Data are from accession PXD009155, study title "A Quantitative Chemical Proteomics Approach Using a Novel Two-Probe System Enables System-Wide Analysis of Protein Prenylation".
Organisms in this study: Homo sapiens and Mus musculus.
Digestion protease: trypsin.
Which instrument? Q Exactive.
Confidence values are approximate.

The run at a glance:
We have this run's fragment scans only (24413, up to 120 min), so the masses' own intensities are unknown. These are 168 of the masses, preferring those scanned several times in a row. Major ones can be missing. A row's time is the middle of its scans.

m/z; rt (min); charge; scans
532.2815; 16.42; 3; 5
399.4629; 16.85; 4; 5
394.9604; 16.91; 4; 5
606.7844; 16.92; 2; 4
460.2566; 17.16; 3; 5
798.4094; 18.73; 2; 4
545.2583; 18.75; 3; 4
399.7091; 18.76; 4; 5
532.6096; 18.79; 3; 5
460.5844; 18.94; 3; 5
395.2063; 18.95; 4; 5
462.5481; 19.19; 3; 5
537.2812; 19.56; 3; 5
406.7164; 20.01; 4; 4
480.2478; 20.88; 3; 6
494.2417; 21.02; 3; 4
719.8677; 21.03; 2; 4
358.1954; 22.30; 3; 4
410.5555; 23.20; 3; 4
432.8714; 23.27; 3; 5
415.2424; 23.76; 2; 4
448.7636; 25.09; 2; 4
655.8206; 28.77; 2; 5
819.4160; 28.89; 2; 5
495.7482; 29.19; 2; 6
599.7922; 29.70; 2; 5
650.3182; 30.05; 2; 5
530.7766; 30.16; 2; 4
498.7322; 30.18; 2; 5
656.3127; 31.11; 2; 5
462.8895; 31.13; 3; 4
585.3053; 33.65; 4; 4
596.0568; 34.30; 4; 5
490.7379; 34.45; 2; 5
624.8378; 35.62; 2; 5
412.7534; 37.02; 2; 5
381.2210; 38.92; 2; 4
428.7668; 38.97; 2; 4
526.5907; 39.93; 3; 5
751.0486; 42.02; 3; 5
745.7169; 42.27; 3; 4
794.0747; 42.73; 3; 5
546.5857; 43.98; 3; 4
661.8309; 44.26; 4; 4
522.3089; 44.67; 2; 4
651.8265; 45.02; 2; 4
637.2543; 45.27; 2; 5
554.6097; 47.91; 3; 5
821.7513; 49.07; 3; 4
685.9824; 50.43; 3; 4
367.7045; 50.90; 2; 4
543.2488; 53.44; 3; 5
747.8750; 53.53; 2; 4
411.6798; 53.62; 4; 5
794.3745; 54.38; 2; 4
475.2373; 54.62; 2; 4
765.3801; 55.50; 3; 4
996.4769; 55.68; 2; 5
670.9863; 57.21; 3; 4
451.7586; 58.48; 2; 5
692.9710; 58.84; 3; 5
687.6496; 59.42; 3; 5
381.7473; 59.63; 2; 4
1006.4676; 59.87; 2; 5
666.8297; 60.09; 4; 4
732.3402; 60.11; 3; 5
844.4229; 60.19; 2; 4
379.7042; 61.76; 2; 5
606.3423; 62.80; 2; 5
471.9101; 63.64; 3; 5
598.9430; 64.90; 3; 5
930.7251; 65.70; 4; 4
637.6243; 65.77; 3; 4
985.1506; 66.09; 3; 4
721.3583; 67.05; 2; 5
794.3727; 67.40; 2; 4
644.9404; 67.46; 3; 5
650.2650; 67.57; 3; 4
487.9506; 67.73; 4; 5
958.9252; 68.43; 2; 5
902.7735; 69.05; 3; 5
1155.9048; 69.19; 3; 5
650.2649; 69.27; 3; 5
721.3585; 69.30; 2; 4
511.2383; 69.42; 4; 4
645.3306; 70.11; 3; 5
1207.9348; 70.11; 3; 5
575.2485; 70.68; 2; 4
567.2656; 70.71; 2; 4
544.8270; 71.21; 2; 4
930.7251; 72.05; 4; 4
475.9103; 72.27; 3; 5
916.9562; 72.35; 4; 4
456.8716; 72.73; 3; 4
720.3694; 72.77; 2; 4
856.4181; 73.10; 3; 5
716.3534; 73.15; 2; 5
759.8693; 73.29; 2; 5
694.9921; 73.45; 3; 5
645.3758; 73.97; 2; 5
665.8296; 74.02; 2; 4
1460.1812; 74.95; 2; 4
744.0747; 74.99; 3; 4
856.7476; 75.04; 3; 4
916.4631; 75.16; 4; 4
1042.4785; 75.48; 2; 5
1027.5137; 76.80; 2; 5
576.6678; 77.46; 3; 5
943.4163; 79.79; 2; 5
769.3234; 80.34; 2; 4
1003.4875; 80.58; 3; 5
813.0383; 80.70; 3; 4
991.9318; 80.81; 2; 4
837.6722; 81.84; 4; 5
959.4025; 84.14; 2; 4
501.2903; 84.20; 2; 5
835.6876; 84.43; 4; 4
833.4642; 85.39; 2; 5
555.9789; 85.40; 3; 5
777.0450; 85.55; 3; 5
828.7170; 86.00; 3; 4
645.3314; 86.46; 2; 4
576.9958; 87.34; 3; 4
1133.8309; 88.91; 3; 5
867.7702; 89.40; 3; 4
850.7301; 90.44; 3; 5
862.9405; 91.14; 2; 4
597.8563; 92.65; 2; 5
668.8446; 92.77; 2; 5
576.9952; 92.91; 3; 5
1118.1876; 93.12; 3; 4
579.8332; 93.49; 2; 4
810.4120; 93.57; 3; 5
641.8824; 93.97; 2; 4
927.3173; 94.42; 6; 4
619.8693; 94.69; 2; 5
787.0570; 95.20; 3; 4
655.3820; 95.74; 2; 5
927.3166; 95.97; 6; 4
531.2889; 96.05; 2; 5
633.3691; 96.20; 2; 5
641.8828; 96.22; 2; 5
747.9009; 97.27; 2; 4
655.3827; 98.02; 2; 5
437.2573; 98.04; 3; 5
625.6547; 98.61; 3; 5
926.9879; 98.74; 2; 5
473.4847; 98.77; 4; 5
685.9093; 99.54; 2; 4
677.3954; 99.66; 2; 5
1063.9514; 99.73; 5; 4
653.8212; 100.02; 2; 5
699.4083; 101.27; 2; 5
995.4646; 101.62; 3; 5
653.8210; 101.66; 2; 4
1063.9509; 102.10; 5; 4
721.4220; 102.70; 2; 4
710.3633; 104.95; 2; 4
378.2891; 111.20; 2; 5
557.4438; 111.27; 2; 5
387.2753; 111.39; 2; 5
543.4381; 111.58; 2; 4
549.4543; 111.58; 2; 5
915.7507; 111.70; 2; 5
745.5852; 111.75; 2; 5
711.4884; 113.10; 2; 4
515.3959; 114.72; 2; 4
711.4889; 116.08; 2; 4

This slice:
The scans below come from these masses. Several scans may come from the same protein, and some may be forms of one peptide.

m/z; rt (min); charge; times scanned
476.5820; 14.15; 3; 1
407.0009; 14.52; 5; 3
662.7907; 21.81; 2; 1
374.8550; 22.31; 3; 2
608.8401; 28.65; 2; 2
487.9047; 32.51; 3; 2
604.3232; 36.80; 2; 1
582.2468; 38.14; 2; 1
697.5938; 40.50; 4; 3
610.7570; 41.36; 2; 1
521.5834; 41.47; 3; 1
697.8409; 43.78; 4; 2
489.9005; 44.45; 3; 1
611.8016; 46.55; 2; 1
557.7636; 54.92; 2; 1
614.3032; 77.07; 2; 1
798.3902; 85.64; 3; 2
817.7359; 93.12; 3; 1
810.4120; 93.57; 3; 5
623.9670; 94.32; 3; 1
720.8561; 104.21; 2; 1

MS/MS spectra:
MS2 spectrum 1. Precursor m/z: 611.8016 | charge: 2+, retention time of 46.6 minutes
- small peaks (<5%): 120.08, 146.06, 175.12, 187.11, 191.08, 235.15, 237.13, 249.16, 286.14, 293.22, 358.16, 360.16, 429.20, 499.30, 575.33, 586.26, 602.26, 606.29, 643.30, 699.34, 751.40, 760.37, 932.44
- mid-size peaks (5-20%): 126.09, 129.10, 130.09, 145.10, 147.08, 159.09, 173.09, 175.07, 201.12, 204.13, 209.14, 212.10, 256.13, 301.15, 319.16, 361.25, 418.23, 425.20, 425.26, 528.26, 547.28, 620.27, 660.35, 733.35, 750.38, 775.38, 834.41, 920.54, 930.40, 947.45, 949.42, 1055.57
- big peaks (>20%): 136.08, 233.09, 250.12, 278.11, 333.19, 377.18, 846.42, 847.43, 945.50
Best hit: NYVADIEVDGK [0.99]
From: Transforming protein RhoA (RHOA, P61586) (or a close relative)
Identified fragments: 204.13 [y2]; 319.16 [y3]; 418.23 [y4]; 547.28 [y5]; 660.35 [y6]; 775.38 [y7]; 846.42 [y8]; 945.50 [y9]; 278.11 [b2]; 377.18 [b3]; 129.10 [y1-H2O]; 130.09 [y1-NH3]; 187.11 [y2-NH3]; 301.15 [y3-H2O]; 360.16 [b3-NH3]; 250.12 [a2]; 286.14 [int VAD]; 358.16 [int DIE]; 429.20 [int ADIE]; 136.08 [imm Y]

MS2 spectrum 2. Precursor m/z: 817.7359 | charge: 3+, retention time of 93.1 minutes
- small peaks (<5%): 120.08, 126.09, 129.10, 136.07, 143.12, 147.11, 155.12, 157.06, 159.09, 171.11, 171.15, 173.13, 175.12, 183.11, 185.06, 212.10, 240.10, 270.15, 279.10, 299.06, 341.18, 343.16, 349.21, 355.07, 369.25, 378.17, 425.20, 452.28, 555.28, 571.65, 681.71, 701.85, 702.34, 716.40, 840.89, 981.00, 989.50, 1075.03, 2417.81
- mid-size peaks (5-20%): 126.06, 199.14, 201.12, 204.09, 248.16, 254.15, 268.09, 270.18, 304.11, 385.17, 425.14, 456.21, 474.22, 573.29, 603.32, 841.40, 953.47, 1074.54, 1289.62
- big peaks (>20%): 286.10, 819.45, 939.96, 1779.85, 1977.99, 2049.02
Best hit: no peptide assigned

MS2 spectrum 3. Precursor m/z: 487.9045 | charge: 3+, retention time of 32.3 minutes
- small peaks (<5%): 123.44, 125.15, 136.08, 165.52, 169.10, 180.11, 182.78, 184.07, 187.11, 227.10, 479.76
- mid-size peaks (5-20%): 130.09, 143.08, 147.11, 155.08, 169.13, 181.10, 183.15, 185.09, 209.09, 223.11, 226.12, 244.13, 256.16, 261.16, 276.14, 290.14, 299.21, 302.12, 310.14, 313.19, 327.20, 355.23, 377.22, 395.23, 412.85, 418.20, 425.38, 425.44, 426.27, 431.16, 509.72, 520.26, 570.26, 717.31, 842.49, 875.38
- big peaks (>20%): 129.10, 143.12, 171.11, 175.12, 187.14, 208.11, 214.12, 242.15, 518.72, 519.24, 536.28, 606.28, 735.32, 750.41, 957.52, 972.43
Best hit: VAAALPGM(ox)ESTQDR [0.98]
From: Ras-related protein Rab-6A (RAB6A, P20340)
Identified fragments: 175.12 [y1]; 290.14 [y2]; 418.20 [y3]; 606.28 [y5]; 735.32 [y6]; 518.72 [y9^2]; 171.11 [b2]; 242.15 [b3]; 313.19 [b4]; 426.27 [b5]; 717.31 [y6-H2O]; 875.38 [y8-CH4SO]; 972.43 [y9-CH4SO]; 509.72 [y9-H2O^2]; 143.12 [a2]; 214.12 [int AAA]; 256.16 [int AAL]; 302.12 [int PGM(ox)]; 327.20 [int AAAL]; 431.16 [int PGM(ox)E]

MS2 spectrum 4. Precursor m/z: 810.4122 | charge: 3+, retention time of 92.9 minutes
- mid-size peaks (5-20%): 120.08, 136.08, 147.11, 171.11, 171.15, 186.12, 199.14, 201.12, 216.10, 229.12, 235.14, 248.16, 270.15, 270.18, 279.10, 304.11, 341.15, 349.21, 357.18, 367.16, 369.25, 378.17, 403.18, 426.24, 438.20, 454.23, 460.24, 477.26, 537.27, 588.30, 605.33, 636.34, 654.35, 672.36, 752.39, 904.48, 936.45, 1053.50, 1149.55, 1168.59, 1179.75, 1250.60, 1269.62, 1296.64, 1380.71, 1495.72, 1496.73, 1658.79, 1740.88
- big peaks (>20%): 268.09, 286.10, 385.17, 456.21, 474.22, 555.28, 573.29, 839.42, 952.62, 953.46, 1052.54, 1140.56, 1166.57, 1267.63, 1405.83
Best hit: DSTVAVVVYDITNVNSFQQTTK [0.99]
From: Ras-related protein Rab-6A (RAB6A, P20340)
Identified fragments: 147.11 [y1]; 248.16 [y2]; 349.21 [y3]; 605.33 [y5]; 752.39 [y6]; 839.42 [y7]; 953.46 [y8]; 1052.54 [y9]; 1166.57 [y10]; 1267.63 [y11]; 1380.71 [y12]; 1495.72 [y13]; 1658.79 [y14]; 304.11 [b3]; 403.18 [b4]; 474.22 [b5]; 573.29 [b6]; 672.36 [b7]; 460.24 [y4-NH3]; 588.30 [y5-NH3]; 936.45 [y8-NH3]; 1149.55 [y10-NH3]; 1250.60 [y11-NH3]; 286.10 [b3-H2O]; 385.17 [b4-H2O]; 456.21 [b5-H2O]; 555.28 [b6-H2O]; 654.35 [b7-H2O]; 171.11 [int VA]; 171.15 [int VV-CO]; 199.14 [int VV]; 201.12 [int TV]; 216.10 [int TN]; 229.12 [int DI]; 270.18 [int VAV]; 279.10 [int YD]; 369.25 [int VAVV]; 378.17 [int VYD]; 120.08 [imm F]; 136.08 [imm Y]; 1496.73 [y13 iso1]

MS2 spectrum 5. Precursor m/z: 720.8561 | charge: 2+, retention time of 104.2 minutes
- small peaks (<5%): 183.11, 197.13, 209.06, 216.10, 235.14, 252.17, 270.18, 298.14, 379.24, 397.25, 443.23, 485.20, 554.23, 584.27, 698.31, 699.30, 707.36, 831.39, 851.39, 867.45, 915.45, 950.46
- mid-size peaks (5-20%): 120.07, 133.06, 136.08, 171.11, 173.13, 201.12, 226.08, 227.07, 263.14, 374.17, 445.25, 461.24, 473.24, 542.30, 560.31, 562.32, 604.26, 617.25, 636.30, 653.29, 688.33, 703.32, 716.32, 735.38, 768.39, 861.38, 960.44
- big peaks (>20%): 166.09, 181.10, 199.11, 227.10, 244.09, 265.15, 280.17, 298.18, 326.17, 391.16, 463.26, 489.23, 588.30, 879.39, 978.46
Best hit: DQFPEVYVPTVF [0.99]
From: Transforming protein RhoA (RHOA, P61586) (or a close relative)
Identified fragments: 166.09 [y1]; 265.15 [y2]; 463.26 [y4]; 562.32 [y5]; 244.09 [b2]; 391.16 [b3]; 617.25 [b5]; 716.32 [b6]; 879.39 [b7]; 978.46 [b8]; 226.08 [b2-H2O]; 227.07 [b2-NH3]; 698.31 [b6-H2O]; 699.30 [b6-NH3]; 861.38 [b7-H2O]; 960.44 [b8-H2O]; 216.10 [a2]; 688.33 [a6]; 851.39 [a7]; 950.46 [a8]; 171.11 [int PT-CO]; 173.13 [int TV-CO]; 181.10 [int PT-H2O]; 183.11 [int TV-H2O]; 197.13 [int VP]; 199.11 [int PT]; 201.12 [int TV]; 227.10 [int PE]; 235.14 [int VY-CO]; 263.14 [int VY]; 280.17 [int VPT-H2O]; 298.18 [int VPT]; 326.17 [int PEV]; 374.17 [int FPE]; 397.25 [int VPTV]; 461.24 [int YVPT]; 473.24 [int FPEV]; 489.23 [int PEVY]; 588.30 [int PEVYV]; 136.08 [imm Y]

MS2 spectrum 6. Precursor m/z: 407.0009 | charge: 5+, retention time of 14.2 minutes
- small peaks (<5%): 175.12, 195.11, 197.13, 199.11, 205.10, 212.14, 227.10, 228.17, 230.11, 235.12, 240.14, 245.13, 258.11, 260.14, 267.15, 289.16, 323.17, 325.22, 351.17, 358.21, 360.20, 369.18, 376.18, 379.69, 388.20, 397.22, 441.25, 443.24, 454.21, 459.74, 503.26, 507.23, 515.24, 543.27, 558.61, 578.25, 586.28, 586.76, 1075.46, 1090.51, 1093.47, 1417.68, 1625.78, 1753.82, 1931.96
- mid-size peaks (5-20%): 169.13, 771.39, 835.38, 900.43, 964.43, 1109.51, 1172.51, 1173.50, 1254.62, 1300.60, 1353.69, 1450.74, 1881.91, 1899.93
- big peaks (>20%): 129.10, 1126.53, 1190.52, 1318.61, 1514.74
Best hit: MKQEPVKPEEGRDM(ox)ANR [0.99]
From: Transforming protein RhoA (RHOA, P61586)
Identified fragments: 175.12 [y1]; 289.16 [y2]; 360.20 [y3]; 507.23 [y4]; 835.38 [y7]; 964.43 [y8]; 1093.47 [y9]; 1190.52 [y10]; 1318.61 [y11]; 1417.68 [y12]; 1514.74 [y13]; 1899.93 [y16]; 260.14 [b2]; 388.20 [b3]; 443.24 [y4-CH4SO]; 771.39 [y7-CH4SO]; 900.43 [y8-CH4SO]; 1075.46 [y9-H2O]; 1126.53 [y10-CH4SO]; 1172.51 [y10-H2O]; 1173.50 [y10-NH3]; 586.76 [y10-H2O^2]; 1254.62 [y11-CH4SO]; 1300.60 [y11-H2O]; 1353.69 [y12-CH4SO]; 1450.74 [y13-CH4SO]; 1625.78 [y14-H2O]; 1753.82 [y15-H2O]; 1881.91 [y16-H2O]; 169.13 [int PV-CO]; 197.13 [int PV]; 199.11 [int EP-CO]; 227.10 [int EP]; 228.17 [int VK]; 230.11 [int QE-CO]; 258.11 [int QE]; 325.22 [int PVK]

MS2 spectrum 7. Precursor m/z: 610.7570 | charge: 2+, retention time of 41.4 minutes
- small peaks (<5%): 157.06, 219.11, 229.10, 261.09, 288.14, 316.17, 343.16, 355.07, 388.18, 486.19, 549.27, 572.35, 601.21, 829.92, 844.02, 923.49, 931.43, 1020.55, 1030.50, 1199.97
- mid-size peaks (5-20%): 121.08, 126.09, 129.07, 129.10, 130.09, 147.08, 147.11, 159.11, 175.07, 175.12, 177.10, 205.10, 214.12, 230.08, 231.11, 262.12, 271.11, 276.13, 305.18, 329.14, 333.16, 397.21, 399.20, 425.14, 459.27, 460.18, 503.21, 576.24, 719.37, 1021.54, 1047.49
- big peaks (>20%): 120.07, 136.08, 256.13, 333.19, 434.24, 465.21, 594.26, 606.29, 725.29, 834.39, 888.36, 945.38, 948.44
Best hit: GAFGYMEC(cam)SAK [0.99]
From: Transforming protein RhoA (RHOA, P61586)
Identified fragments: 147.11 [y1]; 305.18 [y3]; 465.21 [y4]; 594.26 [y5]; 725.29 [y6]; 888.36 [y7]; 945.38 [y8]; 129.07 [b2]; 276.13 [b3]; 333.16 [b4]; 129.10 [y1-H2O]; 130.09 [y1-NH3]; 177.10 [int FG-CO]; 205.10 [int FG]; 219.11 [int AF]; 261.09 [int ME]; 136.08 [imm Y]

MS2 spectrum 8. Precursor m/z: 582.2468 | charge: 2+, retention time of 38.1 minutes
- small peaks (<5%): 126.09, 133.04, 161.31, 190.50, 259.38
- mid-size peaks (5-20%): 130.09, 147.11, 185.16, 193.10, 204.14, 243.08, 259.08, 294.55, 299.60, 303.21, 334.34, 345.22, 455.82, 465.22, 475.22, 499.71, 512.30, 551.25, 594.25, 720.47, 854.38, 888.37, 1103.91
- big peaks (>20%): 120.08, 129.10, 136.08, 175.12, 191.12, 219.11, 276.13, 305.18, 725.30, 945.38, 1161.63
Against scan 7, this peptide measures about 57.02 Da lighter. The peaks in common include that scan's y1, y3, y4, y5, y6 and y8. Moved by the same mass: that scan's b3 to 219.11 (b2 here), b4 to 276.13 (b3 here).
Best hit: AFGYMEC(cam)SAK [0.99]
From: Transforming protein RhoA (RHOA, P61586)
Identified fragments: 147.11 [y1]; 305.18 [y3]; 465.22 [y4]; 594.25 [y5]; 725.30 [y6]; 945.38 [y8]; 219.11 [b2]; 276.13 [b3]; 129.10 [y1-H2O]; 130.09 [y1-NH3]; 191.12 [a2]; 133.04 [imm C(cam)]; 136.08 [imm Y]

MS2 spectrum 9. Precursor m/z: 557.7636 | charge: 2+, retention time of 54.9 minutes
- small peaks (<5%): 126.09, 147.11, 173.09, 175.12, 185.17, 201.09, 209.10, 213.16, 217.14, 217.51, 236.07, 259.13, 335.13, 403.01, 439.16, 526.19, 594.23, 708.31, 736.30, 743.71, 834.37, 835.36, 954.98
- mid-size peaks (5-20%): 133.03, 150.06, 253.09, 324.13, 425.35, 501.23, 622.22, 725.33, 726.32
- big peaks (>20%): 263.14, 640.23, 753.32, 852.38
Best hit: DHADSNIVIM [0.99]
From: Ras-related protein Rab-11B (RAB11B, Q15907) (or a close relative)
Identified fragments: 150.06 [y1]; 263.14 [y2]; 253.09 [b2]; 324.13 [b3]; 439.16 [b4]; 526.19 [b5]; 640.23 [b6]; 753.32 [b7]; 852.38 [b8]; 622.22 [b6-H2O]; 834.37 [b8-H2O]; 835.36 [b8-NH3]; 185.17 [int IV-CO]; 209.10 [int HA]; 213.16 [int IV]

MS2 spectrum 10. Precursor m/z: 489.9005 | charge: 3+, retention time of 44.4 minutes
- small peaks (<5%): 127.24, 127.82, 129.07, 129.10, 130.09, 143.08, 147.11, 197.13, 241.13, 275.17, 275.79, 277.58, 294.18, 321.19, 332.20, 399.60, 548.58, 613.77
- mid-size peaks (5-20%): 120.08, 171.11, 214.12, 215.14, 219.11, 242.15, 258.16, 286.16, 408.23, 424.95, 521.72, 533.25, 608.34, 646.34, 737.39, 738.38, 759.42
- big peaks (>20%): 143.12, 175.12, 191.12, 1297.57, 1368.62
Best hit: unidentified

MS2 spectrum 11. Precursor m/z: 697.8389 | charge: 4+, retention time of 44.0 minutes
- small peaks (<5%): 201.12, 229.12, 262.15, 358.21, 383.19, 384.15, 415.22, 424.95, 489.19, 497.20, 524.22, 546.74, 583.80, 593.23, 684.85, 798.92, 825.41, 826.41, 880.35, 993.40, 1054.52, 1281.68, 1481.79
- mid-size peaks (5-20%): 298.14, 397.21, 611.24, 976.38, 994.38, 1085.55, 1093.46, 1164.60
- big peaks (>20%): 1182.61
Best hit: AAHDESPGN(deam)NVVDISVPPTTDGQKPNK [0.70] / AAHDESPGNN(deam)VVDISVPPTTDGQKPNK [0.15]
The doubt is over which residue is modified.
From: Ras-related protein Rab-11B (RAB11B, Q15907)
Identified fragments (first sequence): 358.21 [y3]; 1085.55 [y10]; 1182.61 [y11]; 1281.68 [y12]; 684.85 [y13^2]; 1481.79 [y14]; 798.92 [y15^2]; 524.22 [b5]; 611.24 [b6]; 880.35 [b9]; 994.38 [b10]; 1093.46 [b11]; 1164.60 [y11-H2O]; 593.23 [b6-H2O]; 976.38 [b10-H2O]; 489.19 [b10-NH3^2]; 201.12 [int IS]; 229.12 [int DI]; 384.15 [int PGN(deam)N]; 397.21 [int PPTT]; 415.22 [int VDIS]

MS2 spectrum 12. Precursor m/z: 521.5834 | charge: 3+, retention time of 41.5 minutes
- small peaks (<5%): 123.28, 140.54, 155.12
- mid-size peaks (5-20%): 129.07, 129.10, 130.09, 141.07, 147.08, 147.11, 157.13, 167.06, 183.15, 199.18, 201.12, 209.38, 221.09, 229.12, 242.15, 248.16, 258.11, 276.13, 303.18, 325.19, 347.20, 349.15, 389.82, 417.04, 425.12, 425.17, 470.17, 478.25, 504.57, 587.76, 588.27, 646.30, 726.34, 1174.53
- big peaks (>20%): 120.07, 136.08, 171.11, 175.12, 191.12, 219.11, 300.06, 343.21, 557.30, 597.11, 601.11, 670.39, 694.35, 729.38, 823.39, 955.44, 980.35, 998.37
Best hit: IGAFGYMEC(cam)SAKTK [0.99]
From: Transforming protein RhoA (RHOA, P61586)
Identified fragments: 147.11 [y1]; 248.16 [y2]; 694.35 [y6]; 823.39 [y7]; 1174.53 [y10]; 587.76 [y10^2]; 171.11 [b2]; 242.15 [b3]; 129.10 [y1-H2O]; 130.09 [y1-NH3]; 276.13 [int GAF]; 136.08 [imm Y]

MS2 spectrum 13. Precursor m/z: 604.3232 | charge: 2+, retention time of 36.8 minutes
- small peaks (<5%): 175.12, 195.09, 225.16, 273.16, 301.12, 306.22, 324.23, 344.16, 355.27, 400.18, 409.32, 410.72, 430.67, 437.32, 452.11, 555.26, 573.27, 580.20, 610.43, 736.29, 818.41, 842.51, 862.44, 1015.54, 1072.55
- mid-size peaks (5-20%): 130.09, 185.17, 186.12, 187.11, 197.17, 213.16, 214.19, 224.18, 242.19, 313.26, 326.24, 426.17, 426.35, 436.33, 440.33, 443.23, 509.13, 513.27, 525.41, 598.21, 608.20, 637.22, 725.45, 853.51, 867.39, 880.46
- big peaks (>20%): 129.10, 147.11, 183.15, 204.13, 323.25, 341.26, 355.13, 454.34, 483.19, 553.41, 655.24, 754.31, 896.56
Best hit: KLVIVGDGAC(triox)GK [0.90]
From: Transforming protein RhoA (RHOA, P61586) (or a close relative)
Identified fragments: 147.11 [y1]; 204.13 [y2]; 355.13 [y3]; 426.17 [y4]; 483.19 [y5]; 598.21 [y6]; 655.24 [y7]; 754.31 [y8]; 867.39 [y9]; 242.19 [b2]; 341.26 [b3]; 454.34 [b4]; 553.41 [b5]; 610.43 [b6]; 853.51 [b9]; 129.10 [y1-H2O]; 130.09 [y1-NH3]; 186.12 [y2-H2O]; 187.11 [y2-NH3]; 580.20 [y6-H2O]; 637.22 [y7-H2O]; 736.29 [y8-H2O]; 224.18 [b2-H2O]; 225.16 [b2-NH3]; 323.25 [b3-H2O]; 324.23 [b3-NH3]; 436.33 [b4-H2O]; 214.19 [a2]; 313.26 [a3]; 426.35 [a4]; 525.41 [a5]; 185.17 [int LV-CO]; 213.16 [int LV]; 301.12 [int GDGA]; 326.24 [int LVI]

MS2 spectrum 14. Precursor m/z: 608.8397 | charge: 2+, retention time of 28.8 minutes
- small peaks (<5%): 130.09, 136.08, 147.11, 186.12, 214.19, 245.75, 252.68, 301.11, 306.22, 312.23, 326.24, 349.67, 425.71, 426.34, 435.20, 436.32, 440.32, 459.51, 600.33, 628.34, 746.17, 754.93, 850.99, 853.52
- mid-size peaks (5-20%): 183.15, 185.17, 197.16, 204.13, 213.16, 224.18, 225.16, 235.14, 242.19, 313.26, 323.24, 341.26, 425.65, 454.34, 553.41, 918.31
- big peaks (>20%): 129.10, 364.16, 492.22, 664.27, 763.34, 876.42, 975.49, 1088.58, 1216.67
Compared with scan 13, this peptide measures about 9.03 Da heavier. Shared peaks include that scan's b2, b3, b4, b5, b9, y1 and y2. Shifted by that mass: scan 13's y3 to 364.16, y4 to 435.20, y5 to 492.22, y7 to 664.27, y8 to 763.34.
Best hit: KLVIVGDGAC(cam)GK [0.99]
From: Transforming protein RhoA (RHOA, P61586) (or a close relative)
Identified fragments: 147.11 [y1]; 204.13 [y2]; 364.16 [y3]; 435.20 [y4]; 492.22 [y5]; 664.27 [y7]; 763.34 [y8]; 876.42 [y9]; 975.49 [y10]; 1088.58 [y11]; 242.19 [b2]; 341.26 [b3]; 454.34 [b4]; 553.41 [b5]; 853.52 [b9]; 129.10 [y1-H2O]; 130.09 [y1-NH3]; 186.12 [y2-H2O]; 224.18 [b2-H2O]; 225.16 [b2-NH3]; 323.24 [b3-H2O]; 436.32 [b4-H2O]; 214.19 [a2]; 313.26 [a3]; 426.34 [a4]; 600.33 [p-NH3^2]; 1216.67 [p]; 185.17 [int LV-CO]; 213.16 [int LV]; 301.11 [int GDGA]; 312.23 [int VIV]

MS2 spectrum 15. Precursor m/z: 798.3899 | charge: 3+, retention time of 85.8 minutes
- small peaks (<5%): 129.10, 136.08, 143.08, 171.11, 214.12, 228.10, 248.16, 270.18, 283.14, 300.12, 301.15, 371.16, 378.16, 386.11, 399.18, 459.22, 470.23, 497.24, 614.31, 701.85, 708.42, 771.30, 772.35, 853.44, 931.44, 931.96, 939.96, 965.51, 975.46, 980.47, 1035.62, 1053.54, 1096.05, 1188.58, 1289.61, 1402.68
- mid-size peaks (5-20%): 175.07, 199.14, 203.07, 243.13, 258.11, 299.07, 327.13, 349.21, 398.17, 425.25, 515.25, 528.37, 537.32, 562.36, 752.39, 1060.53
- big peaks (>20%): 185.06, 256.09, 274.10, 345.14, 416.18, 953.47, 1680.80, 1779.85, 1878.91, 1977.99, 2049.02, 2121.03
Best hit: no peptide assigned

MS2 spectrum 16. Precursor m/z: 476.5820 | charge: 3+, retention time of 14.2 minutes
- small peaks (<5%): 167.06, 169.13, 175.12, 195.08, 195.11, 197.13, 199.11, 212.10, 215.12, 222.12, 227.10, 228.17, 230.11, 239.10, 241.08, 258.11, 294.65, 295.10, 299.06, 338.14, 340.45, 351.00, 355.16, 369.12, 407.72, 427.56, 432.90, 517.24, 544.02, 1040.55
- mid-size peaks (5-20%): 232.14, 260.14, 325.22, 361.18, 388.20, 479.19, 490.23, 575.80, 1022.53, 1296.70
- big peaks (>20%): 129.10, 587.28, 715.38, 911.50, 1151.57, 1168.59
Compared with scan 6, the neutral mass is about 603.24 Da lighter. Shared peaks include that scan's b2, b3 and y1. Shifted by that mass: that scan's y7 to 232.14 (y2 here), y8 to 361.18 (y3 here), y9 to 490.23 (y4 here), y10 to 587.28 (y5 here), y11 to 715.38 (y6 here).
Best hit: MKQEPVKPEEGR [0.99]
From: Transforming protein RhoA (RHOA, P61586)
Identified fragments: 175.12 [y1]; 232.14 [y2]; 361.18 [y3]; 490.23 [y4]; 587.28 [y5]; 715.38 [y6]; 407.72 [y7^2]; 911.50 [y8]; 1040.55 [y9]; 1168.59 [y10]; 1296.70 [y11]; 432.90 [y11^3]; 260.14 [b2]; 388.20 [b3]; 517.24 [b4]; 1022.53 [y9-H2O]; 1151.57 [y10-NH3]; 575.80 [y10-H2O^2]; 169.13 [int PV-CO]; 197.13 [int PV]; 199.11 [int EP-CO]; 227.10 [int EP]; 228.17 [int VK]; 230.11 [int QE-CO]; 258.11 [int QE]; 325.22 [int PVK]; 355.16 [int QEP]

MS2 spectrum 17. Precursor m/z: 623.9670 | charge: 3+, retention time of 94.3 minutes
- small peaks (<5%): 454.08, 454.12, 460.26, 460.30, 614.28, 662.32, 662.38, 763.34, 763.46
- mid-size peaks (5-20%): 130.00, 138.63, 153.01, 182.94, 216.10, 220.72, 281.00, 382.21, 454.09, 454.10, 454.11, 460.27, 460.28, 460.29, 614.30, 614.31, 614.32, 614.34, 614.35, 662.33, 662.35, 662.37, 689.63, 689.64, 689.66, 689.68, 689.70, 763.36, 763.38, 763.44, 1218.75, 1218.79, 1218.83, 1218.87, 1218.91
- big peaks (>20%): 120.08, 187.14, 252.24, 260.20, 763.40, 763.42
Best hit: none found

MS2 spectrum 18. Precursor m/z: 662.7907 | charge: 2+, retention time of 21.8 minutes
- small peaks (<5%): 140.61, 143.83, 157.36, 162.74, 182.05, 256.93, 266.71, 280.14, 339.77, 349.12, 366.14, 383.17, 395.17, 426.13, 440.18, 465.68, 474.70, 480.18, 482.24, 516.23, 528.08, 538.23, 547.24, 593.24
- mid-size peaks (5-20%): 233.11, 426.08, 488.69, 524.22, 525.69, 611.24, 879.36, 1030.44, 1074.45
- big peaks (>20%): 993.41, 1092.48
Best hit: AAHDESPGNNVVD [0.99]
From: Ras-related protein Rab-11B (RAB11B, Q15907)
Identified fragments: 233.11 [y2]; 280.14 [b3]; 395.17 [b4]; 524.22 [b5]; 611.24 [b6]; 383.17 [b8^2]; 879.36 [b9]; 440.18 [b9^2]; 993.41 [b10]; 1092.48 [b11]; 593.24 [b6-H2O]; 488.69 [b10-NH3^2]; 1074.45 [b11-H2O]; 538.23 [b11-NH3^2]; 482.24 [int PGNNV]

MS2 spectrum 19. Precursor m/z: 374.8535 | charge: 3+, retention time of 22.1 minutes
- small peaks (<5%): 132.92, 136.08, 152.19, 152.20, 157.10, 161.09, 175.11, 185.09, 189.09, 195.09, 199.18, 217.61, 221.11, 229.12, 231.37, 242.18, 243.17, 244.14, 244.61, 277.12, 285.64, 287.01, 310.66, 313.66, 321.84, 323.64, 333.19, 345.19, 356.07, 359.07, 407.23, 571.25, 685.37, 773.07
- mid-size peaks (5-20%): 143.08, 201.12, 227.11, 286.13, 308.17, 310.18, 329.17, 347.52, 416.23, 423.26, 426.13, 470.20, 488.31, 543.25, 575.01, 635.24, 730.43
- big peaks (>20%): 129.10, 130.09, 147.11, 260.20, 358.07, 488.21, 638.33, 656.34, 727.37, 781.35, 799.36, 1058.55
Best hit: SREDM(ox)IDIK [0.99]
From: Ras-related protein Rab-6A (RAB6A, P20340)
Identified fragments: 147.11 [y1]; 260.20 [y2]; 488.31 [y4]; 244.14 [b2]; 488.21 [b4]; 244.61 [b4^2]; 635.24 [b5]; 130.09 [y1-NH3]; 242.18 [y2-H2O]; 243.17 [y2-NH3]; 227.11 [b2-NH3]; 470.20 [b4-H2O]; 571.25 [b5-CH4SO]; 799.36 [b7-CH4SO]; 345.19 [a3]

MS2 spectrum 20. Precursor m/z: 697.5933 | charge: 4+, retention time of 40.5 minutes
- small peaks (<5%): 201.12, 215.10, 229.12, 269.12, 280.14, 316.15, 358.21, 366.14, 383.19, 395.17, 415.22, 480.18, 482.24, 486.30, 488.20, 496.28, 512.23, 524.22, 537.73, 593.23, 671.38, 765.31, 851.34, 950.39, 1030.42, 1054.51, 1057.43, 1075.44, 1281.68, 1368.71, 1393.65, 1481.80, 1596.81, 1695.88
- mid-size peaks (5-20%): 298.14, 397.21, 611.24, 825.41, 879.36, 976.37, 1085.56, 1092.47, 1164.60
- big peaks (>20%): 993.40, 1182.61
Compared with scan 18, the neutral mass is about 1462.78 Da heavier. The peaks in common include that scan's b3, b4, b6, b9, b10 and b11. Shifted by that mass: that scan's y2 to 1695.88 (y16 here).
Best hit: AAHDESPGNNVVDISVPPTTDGQKPNK [0.99]
From: Ras-related protein Rab-11B (RAB11B, Q15907)
Identified fragments: 358.21 [y3]; 486.30 [y4]; 671.38 [y6]; 1085.56 [y10]; 1182.61 [y11]; 1281.68 [y12]; 1368.71 [y13]; 1481.80 [y14]; 1596.81 [y15]; 1695.88 [y16]; 280.14 [b3]; 395.17 [b4]; 611.24 [b6]; 765.31 [b8]; 879.36 [b9]; 993.40 [b10]; 1092.47 [b11]; 1164.60 [y11-H2O]; 593.23 [b6-H2O]; 976.37 [b10-NH3]; 488.20 [b10-H2O^2]; 1075.44 [b11-NH3]; 537.73 [b11-H2O^2]; 201.12 [int IS]; 215.10 [int VD]; 229.12 [int DI]; 269.12 [int PGN]; 298.14 [int DIS-H2O]; 316.15 [int DIS]; 397.21 [int PPTT]; 415.22 [int VDIS]; 482.24 [int PGNNV]; 512.23 [int PPTTD]

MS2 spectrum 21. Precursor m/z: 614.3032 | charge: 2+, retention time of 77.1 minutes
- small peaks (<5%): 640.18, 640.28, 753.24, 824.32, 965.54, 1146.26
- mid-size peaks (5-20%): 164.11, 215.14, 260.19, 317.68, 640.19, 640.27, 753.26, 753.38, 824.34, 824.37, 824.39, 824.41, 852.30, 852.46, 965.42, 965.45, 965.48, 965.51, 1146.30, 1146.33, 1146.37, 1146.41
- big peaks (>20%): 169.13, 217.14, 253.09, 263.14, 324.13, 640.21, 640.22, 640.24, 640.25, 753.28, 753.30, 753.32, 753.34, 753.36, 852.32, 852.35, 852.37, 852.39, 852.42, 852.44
Against scan 9, this peptide measures about 113.08 Da heavier. The peaks in common include that scan's b2, b3, b6, b7 and b8. Shifted by that mass: scan 9's y1 to 263.14 (y2 here).
Best hit: DHADSNIVIML [0.98]
From: Ras-related protein Rab-11B (RAB11B, Q15907) (or a close relative)
Identified fragments: 263.14 [y2]; 253.09 [b2]; 324.13 [b3]; 640.24 [b6]; 753.32 [b7]; 852.39 [b8]; 965.48 [b9]; 824.39 [a8]

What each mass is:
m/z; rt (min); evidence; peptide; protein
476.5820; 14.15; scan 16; MKQEPVKPEEGR; RHOA
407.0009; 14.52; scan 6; MKQEPVKPEEGRDM(ox)ANR; RHOA
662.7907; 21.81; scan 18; AAHDESPGNNVVD; RAB11B
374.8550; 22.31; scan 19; SREDM(ox)IDIK; RAB6A
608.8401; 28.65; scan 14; KLVIVGDGAC(cam)GK; RHOA (or a close relative)
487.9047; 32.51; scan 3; VAAALPGM(ox)ESTQDR; RAB6A
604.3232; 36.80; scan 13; KLVIVGDGAC(triox)GK; RHOA (or a close relative)
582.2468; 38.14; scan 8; AFGYMEC(cam)SAK; RHOA
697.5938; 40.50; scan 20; AAHDESPGNNVVDISVPPTTDGQKPNK; RAB11B
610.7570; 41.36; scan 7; GAFGYMEC(cam)SAK; RHOA
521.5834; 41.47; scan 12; IGAFGYMEC(cam)SAKTK; RHOA
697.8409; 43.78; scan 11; AAHDESPGN(deam)NVVDISVPPTTDGQKPNK (site uncertain); RAB11B
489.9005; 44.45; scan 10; unknown; -
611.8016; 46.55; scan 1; NYVADIEVDGK; RHOA (or a close relative)
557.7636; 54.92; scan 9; DHADSNIVIM; RAB11B (or a close relative)
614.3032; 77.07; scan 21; DHADSNIVIML; RAB11B (or a close relative)
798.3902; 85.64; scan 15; unknown; -
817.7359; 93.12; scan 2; unknown; -
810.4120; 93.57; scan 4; DSTVAVVVYDITNVNSFQQTTK; RAB6A
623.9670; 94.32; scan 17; unknown; -
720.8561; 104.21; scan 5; DQFPEVYVPTVF; RHOA (or a close relative)

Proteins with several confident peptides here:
- Scans 1, 5, 6, 7, 8, 12, 13, 14 and 16: 8 peptides of Transforming protein RhoA (RHOA, P61586). These scans cover residues 7-18, 28-39, 41-51 and 134-164 of its 193 residues. 3 of the peptides could also come from a close relative.
- Scans 3, 4 and 19: 3 peptides of Ras-related protein Rab-6A (RAB6A, P20340). These scans cover residues 85-106 and 170-192 of its 208 residues.
- Scans 9, 11, 18, 20 and 21: 4 peptides of Ras-related protein Rab-11B (RAB11B, Q15907). These scans cover residues 111-121 and 185-211 of its 218 residues. 2 of the peptides could also come from a close relative.